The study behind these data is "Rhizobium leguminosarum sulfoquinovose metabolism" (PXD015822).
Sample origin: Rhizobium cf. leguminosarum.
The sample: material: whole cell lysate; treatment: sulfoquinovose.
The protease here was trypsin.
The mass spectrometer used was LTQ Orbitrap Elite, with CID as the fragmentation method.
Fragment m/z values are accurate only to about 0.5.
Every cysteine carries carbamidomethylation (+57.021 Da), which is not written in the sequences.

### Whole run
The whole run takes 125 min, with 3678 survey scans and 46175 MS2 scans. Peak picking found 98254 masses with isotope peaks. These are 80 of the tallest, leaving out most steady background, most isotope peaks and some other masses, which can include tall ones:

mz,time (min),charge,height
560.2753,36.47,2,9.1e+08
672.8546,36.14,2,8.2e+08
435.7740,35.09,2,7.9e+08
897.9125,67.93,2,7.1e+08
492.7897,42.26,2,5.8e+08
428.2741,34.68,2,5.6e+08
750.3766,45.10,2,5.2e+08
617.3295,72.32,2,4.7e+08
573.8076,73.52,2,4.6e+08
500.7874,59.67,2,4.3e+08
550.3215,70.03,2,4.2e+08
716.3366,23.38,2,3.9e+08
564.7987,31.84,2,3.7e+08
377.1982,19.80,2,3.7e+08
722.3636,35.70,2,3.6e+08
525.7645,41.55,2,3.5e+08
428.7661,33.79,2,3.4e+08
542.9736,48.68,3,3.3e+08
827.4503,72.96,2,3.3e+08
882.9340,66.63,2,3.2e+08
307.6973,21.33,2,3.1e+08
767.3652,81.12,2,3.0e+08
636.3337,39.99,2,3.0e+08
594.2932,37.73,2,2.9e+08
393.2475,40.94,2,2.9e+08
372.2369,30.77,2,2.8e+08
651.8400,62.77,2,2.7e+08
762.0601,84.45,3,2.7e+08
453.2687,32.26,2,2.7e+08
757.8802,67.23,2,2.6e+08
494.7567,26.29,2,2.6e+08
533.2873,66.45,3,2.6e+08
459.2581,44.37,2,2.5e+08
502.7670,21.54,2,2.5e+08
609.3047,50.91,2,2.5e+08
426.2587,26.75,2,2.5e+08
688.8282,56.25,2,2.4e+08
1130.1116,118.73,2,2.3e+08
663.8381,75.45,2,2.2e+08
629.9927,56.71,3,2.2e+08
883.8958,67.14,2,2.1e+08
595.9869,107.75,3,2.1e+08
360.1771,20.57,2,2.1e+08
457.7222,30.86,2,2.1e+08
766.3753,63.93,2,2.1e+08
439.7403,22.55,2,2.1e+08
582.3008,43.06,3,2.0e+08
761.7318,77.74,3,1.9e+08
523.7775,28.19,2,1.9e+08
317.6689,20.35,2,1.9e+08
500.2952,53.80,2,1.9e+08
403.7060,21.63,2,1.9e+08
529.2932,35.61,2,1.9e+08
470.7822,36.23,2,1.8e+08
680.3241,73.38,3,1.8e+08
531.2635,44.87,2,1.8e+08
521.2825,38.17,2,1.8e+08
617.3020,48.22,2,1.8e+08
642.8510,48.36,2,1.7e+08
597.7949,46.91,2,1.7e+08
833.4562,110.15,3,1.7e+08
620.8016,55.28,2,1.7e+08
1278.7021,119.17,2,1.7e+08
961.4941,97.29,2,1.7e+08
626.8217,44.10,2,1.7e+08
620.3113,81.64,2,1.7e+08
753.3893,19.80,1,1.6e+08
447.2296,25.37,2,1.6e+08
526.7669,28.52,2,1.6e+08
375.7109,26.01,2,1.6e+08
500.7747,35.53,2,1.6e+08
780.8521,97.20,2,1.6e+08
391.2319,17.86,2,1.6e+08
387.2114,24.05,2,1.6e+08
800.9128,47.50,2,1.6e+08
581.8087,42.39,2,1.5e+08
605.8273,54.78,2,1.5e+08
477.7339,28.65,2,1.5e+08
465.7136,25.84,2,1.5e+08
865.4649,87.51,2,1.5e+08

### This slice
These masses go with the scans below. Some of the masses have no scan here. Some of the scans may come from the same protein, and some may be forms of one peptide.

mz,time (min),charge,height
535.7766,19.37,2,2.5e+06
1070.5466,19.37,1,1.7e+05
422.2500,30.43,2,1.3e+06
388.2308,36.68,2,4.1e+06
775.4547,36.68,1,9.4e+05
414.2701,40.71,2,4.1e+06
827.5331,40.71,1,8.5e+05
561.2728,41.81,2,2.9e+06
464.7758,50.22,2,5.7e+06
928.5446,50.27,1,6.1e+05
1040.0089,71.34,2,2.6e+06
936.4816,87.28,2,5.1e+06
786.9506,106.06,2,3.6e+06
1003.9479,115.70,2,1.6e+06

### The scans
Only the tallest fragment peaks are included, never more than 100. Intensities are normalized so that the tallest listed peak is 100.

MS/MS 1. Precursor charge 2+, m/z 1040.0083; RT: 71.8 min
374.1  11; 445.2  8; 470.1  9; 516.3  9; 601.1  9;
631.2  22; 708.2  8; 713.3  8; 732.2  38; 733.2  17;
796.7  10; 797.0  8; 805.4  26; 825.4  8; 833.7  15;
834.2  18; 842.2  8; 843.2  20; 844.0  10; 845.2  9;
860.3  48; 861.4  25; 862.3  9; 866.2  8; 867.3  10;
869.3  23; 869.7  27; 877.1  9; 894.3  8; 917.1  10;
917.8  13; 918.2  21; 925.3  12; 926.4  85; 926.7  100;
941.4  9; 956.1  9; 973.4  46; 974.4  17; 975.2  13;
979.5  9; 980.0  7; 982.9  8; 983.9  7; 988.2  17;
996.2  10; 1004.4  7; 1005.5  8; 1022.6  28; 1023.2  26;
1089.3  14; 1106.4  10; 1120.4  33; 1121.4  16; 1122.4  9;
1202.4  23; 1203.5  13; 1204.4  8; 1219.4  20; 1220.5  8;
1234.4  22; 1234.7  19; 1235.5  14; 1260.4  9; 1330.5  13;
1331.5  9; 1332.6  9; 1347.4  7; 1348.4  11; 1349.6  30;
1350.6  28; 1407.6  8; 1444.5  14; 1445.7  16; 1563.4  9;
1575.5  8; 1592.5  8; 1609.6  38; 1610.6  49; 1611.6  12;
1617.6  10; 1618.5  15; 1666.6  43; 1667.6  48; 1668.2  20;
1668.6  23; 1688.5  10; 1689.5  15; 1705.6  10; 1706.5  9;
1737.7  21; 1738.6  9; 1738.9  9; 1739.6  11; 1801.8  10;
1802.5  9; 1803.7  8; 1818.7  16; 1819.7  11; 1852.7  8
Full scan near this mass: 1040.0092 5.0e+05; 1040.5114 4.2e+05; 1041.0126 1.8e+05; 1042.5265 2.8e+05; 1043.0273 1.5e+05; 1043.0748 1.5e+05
Annotation: y3 = 374.1 | y4 = 445.2 | y5 = 516.3 | y6 = 631.2 | y7 = 732.2 | y8 = 860.3 | y9 = 973.4 | y10 = 1120.4 | y11 = 1234.4 | y12 = 1349.6 | y14 = 1609.6 | y14^2+ = 805.4 | y15 = 1666.6 | y15^2+ = 833.7 | y16 = 1737.7 | y16^2+ = 869.3 | y17^2+ = 926.7 | y18^2+ = 982.9 | b5 = 470.1 | b10 = 1106.4 | b11 = 1219.4 | b12 = 1347.4 | b14 = 1563.4 | b16 = 1705.6 | b17 = 1818.7 | y8-H2O = 842.2 | y8-NH3 = 843.2 | y14-NH3 = 1592.5 | b7-NH3 = 713.3 | b10-NH3 = 1089.3 | b11-NH3 = 1202.4 | b12-NH3 = 1330.5 | b15-NH3 = 1617.6 | b17-NH3 = 1801.8 | y7 isotope = 733.2 | y8 isotope = 861.4 | y9 isotope = 974.4 | y10 isotope = 1121.4 | b11-NH3 isotope = 1203.5 | b11 isotope = 1220.5 | b12-NH3 isotope = 1331.5 | y12 isotope = 1350.6 | y15 isotope = 1667.6 | b16 isotope = 1706.5 | y16 isotope = 1738.6 | b17 isotope = 1819.7
Candidates:
1) NINAGPYDNFIQTDAAINK (prob. 0.99)
Protein: Probable periplasmic serine endoprotease DegP-like (GUK36_08540, A0A444IKG3, Rhizobium leguminosarum)

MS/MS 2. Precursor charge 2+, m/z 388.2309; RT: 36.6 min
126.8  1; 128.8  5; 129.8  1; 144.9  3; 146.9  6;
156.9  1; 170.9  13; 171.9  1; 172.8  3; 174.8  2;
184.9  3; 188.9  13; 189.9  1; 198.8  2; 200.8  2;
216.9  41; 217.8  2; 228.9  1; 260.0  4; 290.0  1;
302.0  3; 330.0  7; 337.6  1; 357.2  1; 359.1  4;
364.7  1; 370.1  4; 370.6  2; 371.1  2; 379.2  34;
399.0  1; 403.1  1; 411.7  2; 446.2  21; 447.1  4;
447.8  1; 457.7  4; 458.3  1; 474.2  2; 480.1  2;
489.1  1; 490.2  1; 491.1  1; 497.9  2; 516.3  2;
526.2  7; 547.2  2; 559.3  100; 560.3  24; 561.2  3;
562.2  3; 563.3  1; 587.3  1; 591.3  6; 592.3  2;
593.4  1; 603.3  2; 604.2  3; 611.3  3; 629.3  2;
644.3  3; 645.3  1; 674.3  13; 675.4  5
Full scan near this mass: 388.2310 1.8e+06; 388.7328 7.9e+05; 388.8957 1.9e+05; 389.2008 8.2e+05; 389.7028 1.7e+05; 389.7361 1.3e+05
Annotation: y1 = 146.9 | y2 = 260.0 | y3 = 359.1 | y4 = 446.2 | y5 = 559.3 | y6 = 674.3 | b2 = 216.9 | b3 = 330.0 | b5 = 516.3 | b6 = 629.3 | b6-H2O = 611.3 | a2 = 188.9 | a3 = 302.0 | precursor-H2O^2+ = 379.2 | y4 isotope = 447.1 | y5 isotope = 560.3 | y6 isotope = 675.4
Candidates:
1) TDLSVLK (prob. 0.95)
Protein: Probable periplasmic serine endoprotease DegP-like (GUK36_08540, A0A444IKG3, Rhizobium leguminosarum)

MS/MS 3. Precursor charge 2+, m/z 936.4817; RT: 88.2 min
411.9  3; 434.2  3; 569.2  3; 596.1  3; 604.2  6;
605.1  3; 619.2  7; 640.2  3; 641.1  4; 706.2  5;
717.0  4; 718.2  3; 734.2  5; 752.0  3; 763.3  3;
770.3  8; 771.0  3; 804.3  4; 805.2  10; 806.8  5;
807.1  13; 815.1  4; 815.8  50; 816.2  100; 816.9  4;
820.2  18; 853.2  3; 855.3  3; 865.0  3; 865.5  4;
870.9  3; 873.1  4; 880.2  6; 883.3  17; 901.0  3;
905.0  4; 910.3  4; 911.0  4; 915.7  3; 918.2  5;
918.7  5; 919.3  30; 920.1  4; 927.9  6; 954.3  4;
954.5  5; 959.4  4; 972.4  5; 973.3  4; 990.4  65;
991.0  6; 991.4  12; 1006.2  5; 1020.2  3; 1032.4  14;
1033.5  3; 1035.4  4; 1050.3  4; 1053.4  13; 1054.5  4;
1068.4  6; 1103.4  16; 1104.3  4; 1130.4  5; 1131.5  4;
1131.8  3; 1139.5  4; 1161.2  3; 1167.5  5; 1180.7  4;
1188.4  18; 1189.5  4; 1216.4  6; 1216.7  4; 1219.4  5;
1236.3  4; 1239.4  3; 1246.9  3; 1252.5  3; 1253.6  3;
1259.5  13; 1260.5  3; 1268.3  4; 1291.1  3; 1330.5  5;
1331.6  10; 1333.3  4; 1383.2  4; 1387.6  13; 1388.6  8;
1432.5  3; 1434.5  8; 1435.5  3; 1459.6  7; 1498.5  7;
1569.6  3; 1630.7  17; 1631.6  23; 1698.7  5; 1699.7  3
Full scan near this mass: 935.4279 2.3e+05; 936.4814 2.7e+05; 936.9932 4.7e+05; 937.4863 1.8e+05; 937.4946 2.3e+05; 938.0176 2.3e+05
Annotation: y4 = 434.2 | y6 = 604.2 | y8 = 804.3 | y9 = 919.3 | y10 = 990.4 | y11 = 1103.4 | y14 = 1434.5 | y16 = 1630.7 | y16^2+ = 816.2 | b10 = 1068.4 | y10-H2O = 972.4 | b10-H2O = 1050.3 | y6 isotope = 605.1 | y9 isotope = 920.1 | y11 isotope = 1104.3 | y14 isotope = 1435.5
Candidates:
1) IQPVTDDIADSLGLDTAK (prob. 0.99)
Protein: Probable periplasmic serine endoprotease DegP-like (GUK36_08540, A0A444IKG3, Rhizobium leguminosarum)

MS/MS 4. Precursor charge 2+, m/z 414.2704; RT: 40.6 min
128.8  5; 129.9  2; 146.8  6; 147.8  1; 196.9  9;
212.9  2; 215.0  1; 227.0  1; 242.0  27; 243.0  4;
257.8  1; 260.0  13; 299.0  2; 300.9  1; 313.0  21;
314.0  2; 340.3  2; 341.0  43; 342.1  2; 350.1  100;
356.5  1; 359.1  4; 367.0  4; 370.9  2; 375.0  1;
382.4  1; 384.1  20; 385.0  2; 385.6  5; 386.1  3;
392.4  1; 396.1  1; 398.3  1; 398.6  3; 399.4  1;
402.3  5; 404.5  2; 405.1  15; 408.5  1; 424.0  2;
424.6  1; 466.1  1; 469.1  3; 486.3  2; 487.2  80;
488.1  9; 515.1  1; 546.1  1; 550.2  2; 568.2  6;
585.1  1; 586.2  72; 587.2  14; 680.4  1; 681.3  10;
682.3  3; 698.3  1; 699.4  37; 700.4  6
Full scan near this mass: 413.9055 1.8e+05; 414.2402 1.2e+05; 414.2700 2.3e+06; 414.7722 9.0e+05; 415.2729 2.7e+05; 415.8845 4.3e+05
Annotation: y1 = 146.8 | y2 = 260.0 | y3 = 359.1 | y5 = 487.2 | y6 = 586.2 | y7 = 699.4 | y7^2+ = 350.1 | y8^2+ = 385.6 | b2 = 128.8 | b3 = 242.0 | b4 = 341.0 | b6 = 469.1 | b7 = 568.2 | b8 = 681.3 | a4 = 313.0 | a5 = 384.1 | precursor-H2O^2+ = 405.1 | y5 isotope = 488.1 | y6 isotope = 587.2 | y7 isotope = 700.4
Candidates:
1) GALVAGVIK (prob. 0.95)
Protein: Probable periplasmic serine endoprotease DegP-like (GUK36_08540, A0A444IKG3, Rhizobium leguminosarum)

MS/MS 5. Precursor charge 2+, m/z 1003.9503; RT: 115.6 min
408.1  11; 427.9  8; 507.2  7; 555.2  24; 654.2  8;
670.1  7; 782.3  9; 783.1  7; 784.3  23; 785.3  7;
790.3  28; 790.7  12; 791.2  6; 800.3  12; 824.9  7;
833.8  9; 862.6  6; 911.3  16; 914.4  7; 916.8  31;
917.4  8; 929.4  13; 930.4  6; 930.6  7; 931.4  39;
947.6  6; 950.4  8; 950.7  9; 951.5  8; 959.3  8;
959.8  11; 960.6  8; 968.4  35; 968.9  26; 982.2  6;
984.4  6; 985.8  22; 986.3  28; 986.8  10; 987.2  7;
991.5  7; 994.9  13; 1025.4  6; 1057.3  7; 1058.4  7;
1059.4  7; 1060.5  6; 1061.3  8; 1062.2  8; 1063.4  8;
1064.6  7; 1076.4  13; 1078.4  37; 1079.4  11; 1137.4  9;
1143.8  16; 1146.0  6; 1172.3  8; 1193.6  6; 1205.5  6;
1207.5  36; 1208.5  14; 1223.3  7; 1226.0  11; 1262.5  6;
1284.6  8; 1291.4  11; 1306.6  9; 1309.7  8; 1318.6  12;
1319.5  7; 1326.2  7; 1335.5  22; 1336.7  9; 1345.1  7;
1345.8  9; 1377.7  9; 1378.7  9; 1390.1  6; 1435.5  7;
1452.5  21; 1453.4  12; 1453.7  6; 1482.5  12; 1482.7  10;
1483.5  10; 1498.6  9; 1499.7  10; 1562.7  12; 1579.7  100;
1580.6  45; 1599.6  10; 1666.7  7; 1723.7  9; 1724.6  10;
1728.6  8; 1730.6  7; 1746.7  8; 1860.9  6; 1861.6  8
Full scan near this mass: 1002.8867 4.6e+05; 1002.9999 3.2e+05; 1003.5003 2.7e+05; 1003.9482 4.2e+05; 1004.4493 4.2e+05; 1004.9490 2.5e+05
Annotation: y3 = 408.1 | y4 = 555.2 | y5 = 670.1 | y6 = 784.3 | y7 = 931.4 | y8 = 1078.4 | y9 = 1207.5 | y10 = 1335.5 | y11 = 1482.5 | y12 = 1579.7 | y12^2+ = 790.3 | y13 = 1666.7 | y13^2+ = 833.8 | y14 = 1723.7 | y16^2+ = 968.4 | b8 = 800.3 | b9 = 929.4 | b10 = 1076.4 | b13 = 1452.5 | b14 = 1599.6 | b15 = 1746.7 | b16 = 1860.9 | y7-NH3 = 914.4 | b6-H2O = 507.2 | b7-H2O = 654.2 | b8-H2O = 782.3 | b9-H2O = 911.3 | b10-H2O = 1058.4 | b11-H2O = 1205.5 | b13-NH3 = 1435.5 | b15-H2O = 1728.6 | precursor-H2O^2+ = 994.9 | y6 isotope = 785.3 | b9 isotope = 930.4 | y8 isotope = 1079.4 | y9 isotope = 1208.5 | y10 isotope = 1336.7 | b13 isotope = 1453.4 | y12 isotope = 1580.6 | y14 isotope = 1724.6
Candidates:
1) APDGSPFQEFFNDFFNK (prob. 0.99)
Protein: Probable periplasmic serine endoprotease DegP-like (GUK36_08540, A0A444IKG3, Rhizobium leguminosarum)

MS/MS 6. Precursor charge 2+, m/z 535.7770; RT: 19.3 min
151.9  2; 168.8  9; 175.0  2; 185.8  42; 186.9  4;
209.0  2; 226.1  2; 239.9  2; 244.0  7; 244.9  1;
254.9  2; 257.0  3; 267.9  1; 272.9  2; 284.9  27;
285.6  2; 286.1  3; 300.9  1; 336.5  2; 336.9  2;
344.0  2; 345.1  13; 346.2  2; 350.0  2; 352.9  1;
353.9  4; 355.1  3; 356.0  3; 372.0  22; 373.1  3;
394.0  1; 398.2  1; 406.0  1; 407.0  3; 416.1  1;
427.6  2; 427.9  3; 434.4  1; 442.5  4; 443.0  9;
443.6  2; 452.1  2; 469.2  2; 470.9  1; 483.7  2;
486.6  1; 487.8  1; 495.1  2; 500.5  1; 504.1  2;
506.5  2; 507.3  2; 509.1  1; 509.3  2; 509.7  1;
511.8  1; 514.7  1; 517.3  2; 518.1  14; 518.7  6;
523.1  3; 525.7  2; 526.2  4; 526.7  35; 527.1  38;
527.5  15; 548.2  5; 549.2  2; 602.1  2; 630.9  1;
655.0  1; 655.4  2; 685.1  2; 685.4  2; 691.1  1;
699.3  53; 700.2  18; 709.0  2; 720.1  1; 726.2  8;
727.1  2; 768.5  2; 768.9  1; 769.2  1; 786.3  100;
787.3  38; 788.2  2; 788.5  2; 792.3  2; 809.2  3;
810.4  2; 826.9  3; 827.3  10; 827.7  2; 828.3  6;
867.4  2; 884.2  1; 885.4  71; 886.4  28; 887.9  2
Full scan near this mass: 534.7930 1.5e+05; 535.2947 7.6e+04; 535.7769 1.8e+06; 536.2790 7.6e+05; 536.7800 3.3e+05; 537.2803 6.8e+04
Annotation: y3 = 345.1 | y6 = 602.1 | y7 = 699.3 | y8 = 786.3 | y9 = 885.4 | y9^2+ = 443.0 | y10^2+ = 507.3 | b2 = 185.8 | b3 = 284.9 | b4 = 372.0 | b8 = 726.2 | b9 = 827.3 | b2-NH3 = 168.8 | b4-NH3 = 355.1 | b9-H2O = 809.2 | a3 = 257.0 | a4 = 344.0 | precursor-H2O^2+ = 527.1 | b4 isotope = 373.1 | y7 isotope = 700.2 | b8 isotope = 727.1 | y8 isotope = 787.3 | y9 isotope = 886.4
Candidates:
1) GQVSPDAATPK (prob. 0.99)
Protein: Probable periplasmic serine endoprotease DegP-like (GUK36_08540, A0A444IKG3, Rhizobium leguminosarum)

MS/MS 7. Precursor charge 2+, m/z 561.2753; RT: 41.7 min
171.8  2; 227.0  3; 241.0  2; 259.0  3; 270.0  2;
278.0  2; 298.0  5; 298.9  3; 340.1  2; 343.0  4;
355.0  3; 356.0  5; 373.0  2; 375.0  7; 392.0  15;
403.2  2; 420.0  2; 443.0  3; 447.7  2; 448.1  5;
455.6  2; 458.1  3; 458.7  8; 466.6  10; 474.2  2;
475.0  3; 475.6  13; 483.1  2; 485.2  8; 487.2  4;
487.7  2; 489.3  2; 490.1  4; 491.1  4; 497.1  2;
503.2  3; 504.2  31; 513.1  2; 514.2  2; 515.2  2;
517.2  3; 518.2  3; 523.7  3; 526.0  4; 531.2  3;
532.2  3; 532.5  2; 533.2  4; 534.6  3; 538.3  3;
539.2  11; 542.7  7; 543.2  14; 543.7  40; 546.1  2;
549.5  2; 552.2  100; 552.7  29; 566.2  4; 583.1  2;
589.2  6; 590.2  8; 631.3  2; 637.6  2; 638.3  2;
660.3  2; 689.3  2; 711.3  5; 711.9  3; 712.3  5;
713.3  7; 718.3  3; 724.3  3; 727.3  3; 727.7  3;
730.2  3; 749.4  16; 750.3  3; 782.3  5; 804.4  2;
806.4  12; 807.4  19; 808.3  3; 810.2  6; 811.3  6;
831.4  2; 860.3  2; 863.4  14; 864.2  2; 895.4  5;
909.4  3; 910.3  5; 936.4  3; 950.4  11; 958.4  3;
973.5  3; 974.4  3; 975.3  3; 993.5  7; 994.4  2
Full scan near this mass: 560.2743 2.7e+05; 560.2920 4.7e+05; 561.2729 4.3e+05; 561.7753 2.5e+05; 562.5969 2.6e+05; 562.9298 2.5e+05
Annotation: y3 = 392.0 | y4 = 539.2 | y6 = 749.4 | y7 = 806.4 | y8 = 863.4 | y9 = 950.4 | y9^2+ = 475.6 | b3 = 259.0 | b8 = 730.2 | y9-H2O^2+ = 466.6 | b3-H2O = 241.0 | b4-H2O = 298.0 | b7-NH3 = 566.2 | b8-H2O = 712.3 | b8-NH3 = 713.3 | b10-NH3 = 958.4 | precursor-H2O^2+ = 552.2 | y6 isotope = 750.3 | y8 isotope = 864.2
Candidates:
1) GNSGGPLFNMK (prob. 0.99)
Protein: Probable periplasmic serine endoprotease DegP-like (GUK36_08540, A0A444IKG3, Rhizobium leguminosarum)

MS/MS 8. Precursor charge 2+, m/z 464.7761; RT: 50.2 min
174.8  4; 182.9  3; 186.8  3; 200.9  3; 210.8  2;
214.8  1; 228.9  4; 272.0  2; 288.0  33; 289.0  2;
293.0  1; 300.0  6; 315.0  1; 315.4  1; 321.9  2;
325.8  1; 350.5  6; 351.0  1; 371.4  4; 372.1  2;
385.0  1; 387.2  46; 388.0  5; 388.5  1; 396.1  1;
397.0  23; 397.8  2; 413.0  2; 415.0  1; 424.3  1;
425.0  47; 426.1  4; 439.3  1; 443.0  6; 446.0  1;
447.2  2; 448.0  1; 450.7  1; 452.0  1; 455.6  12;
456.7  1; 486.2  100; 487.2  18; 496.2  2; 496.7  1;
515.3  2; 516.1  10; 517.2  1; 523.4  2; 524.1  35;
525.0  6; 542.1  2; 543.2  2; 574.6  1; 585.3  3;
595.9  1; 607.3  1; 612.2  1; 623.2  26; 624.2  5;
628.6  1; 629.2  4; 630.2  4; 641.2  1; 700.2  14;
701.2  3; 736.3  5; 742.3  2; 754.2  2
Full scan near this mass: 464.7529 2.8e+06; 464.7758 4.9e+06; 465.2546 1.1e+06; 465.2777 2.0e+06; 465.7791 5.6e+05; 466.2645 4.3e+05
Annotation: y1 = 174.8 | y2 = 288.0 | y3 = 387.2 | y4 = 486.2 | y5 = 585.3 | y6 = 700.2 | b2 = 228.9 | b4 = 443.0 | b2-H2O = 210.8 | b4-H2O = 425.0 | b5-H2O = 524.1 | b6-H2O = 623.2 | b7-H2O = 736.3 | a2 = 200.9 | precursor-H2O^2+ = 455.6 | y3 isotope = 388.0 | b4-H2O isotope = 426.1 | y4 isotope = 487.2 | b5-H2O isotope = 525.0 | b6-H2O isotope = 624.2 | y6 isotope = 701.2
Candidates:
1) EVDVVVLR (prob. 0.85)
Protein: Probable periplasmic serine endoprotease DegP-like (GUK36_08540, A0A444IKG3, Rhizobium leguminosarum)

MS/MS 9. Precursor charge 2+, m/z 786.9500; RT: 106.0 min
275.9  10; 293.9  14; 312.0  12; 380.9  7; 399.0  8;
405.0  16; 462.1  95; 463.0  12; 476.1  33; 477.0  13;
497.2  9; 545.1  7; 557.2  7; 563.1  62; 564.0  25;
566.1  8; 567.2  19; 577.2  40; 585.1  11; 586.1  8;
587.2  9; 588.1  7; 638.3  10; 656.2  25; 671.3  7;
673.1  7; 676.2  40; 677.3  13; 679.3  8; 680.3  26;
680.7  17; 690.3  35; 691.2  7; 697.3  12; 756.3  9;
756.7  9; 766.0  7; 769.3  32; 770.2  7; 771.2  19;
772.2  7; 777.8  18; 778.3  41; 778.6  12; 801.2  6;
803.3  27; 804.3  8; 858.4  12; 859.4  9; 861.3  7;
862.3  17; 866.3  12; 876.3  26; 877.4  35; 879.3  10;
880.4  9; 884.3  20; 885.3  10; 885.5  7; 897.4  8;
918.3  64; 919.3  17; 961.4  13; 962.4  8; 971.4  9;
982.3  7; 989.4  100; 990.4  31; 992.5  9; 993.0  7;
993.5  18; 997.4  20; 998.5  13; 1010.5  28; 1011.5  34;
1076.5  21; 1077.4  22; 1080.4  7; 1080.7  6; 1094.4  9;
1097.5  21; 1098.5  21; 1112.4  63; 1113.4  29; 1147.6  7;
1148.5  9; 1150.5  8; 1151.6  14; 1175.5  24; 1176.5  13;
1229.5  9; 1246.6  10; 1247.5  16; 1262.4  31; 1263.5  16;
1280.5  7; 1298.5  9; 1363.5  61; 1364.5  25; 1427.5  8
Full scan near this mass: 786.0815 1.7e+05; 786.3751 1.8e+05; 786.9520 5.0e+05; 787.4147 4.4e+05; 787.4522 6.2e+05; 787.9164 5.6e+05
Annotation: y2 = 275.9 | y3 = 405.0 | y4 = 476.1 | y5 = 563.1 | y6 = 676.2 | y8 = 876.3 | y9 = 989.4 | y10 = 1076.5 | y12 = 1246.6 | b5 = 497.2 | b7 = 697.3 | b9 = 897.4 | b10 = 1010.5 | b11 = 1097.5 | y5-H2O = 545.1 | y9-H2O = 971.4 | y12-NH3 = 1229.5 | y13-H2O^2+ = 671.3 | b6-H2O = 566.1 | b6-NH3 = 567.2 | b7-H2O = 679.3 | b9-H2O = 879.3 | b10-H2O = 992.5 | b10-NH3 = 993.5 | b11-NH3 = 1080.4 | b12-H2O = 1150.5 | b12-NH3 = 1151.6 | b13-NH3 = 1280.5 | b7-NH3 or y13^2+ = 680.3 | precursor-H2O^2+ = 777.8 | y4 isotope = 477.0 | y5 isotope = 564.0 | y6 isotope = 677.3 | y9 isotope = 990.4
Candidates:
1) NVLGLSLSLLSAETR (prob. 0.99)
Protein: Probable periplasmic serine endoprotease DegP-like (GUK36_08540, A0A444IKG3, Rhizobium leguminosarum)

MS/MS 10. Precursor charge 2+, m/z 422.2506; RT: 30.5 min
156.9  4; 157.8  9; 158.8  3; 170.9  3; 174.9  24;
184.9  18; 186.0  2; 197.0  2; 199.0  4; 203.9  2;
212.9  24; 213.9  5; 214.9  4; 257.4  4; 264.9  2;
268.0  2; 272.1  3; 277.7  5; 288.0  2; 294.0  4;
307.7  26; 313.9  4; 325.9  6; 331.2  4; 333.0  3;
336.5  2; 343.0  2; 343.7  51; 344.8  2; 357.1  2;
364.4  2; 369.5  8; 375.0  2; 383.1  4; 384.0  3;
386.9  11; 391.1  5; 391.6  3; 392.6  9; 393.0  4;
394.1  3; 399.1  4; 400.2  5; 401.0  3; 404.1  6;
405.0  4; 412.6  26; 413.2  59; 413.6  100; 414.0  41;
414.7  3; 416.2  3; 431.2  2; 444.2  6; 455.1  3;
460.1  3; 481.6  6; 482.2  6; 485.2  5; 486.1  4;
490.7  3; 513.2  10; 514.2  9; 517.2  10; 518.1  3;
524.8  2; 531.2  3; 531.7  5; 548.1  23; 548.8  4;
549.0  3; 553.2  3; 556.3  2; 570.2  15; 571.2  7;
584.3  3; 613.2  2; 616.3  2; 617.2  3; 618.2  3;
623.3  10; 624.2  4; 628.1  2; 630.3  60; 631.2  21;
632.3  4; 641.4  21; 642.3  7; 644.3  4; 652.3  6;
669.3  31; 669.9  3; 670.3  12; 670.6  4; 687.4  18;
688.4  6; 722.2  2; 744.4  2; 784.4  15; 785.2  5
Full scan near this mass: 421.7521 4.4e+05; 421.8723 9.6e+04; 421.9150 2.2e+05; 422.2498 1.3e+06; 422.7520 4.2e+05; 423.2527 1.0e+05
Annotation: y3 = 331.2 | y4 = 444.2 | y5 = 630.3 | y6 = 687.4 | b3 = 400.2 | b4 = 513.2 | b5 = 570.2 | b6 = 669.3 | y5-NH3 = 613.2 | b2-NH3 = 197.0 | b3-NH3 = 383.1 | b5-NH3 = 553.2 | b6-NH3 = 652.3 | a6 = 641.4 | precursor-H2O^2+ = 413.6 | b5 isotope = 571.2 | y5 isotope = 631.2 | y6 isotope = 688.4
Candidates:
1) RGWLGVR (prob. 0.99)
Protein: Probable periplasmic serine endoprotease DegP-like (GUK36_08540, A0A444IKG3, Rhizobium leguminosarum)

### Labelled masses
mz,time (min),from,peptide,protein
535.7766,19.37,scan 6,GQVSPDAATPK,Probable periplasmic serine endoprotease DegP-like (A0A444IKG3)
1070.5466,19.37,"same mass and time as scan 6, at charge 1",GQVSPDAATPK,Probable periplasmic serine endoprotease DegP-like (A0A444IKG3)
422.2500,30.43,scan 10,RGWLGVR,Probable periplasmic serine endoprotease DegP-like (A0A444IKG3)
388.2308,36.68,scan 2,TDLSVLK,Probable periplasmic serine endoprotease DegP-like (A0A444IKG3)
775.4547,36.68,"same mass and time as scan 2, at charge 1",TDLSVLK,Probable periplasmic serine endoprotease DegP-like (A0A444IKG3)
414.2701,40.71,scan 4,GALVAGVIK,Probable periplasmic serine endoprotease DegP-like (A0A444IKG3)
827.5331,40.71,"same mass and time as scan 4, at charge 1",GALVAGVIK,Probable periplasmic serine endoprotease DegP-like (A0A444IKG3)
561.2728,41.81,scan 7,GNSGGPLFNMK,Probable periplasmic serine endoprotease DegP-like (A0A444IKG3)
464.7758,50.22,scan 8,EVDVVVLR,Probable periplasmic serine endoprotease DegP-like (A0A444IKG3)
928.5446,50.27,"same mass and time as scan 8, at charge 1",EVDVVVLR,Probable periplasmic serine endoprotease DegP-like (A0A444IKG3)
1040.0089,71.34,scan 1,NINAGPYDNFIQTDAAINK,Probable periplasmic serine endoprotease DegP-like (A0A444IKG3)
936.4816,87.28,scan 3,IQPVTDDIADSLGLDTAK,Probable periplasmic serine endoprotease DegP-like (A0A444IKG3)
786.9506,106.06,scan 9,NVLGLSLSLLSAETR,Probable periplasmic serine endoprotease DegP-like (A0A444IKG3)
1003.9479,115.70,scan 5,APDGSPFQEFFNDFFNK,Probable periplasmic serine endoprotease DegP-like (A0A444IKG3)

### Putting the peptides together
- Scans 1, 2, 3, 4, 5, 6, 7, 8, 9 and 10: 10 peptides of Probable periplasmic serine endoprotease DegP-like (GUK36_08540, A0A444IKG3, Rhizobium leguminosarum). These scans cover residues 132-148, 208-214, 262-291, 335-368, 409-416 and 484-509 of its 591 residues.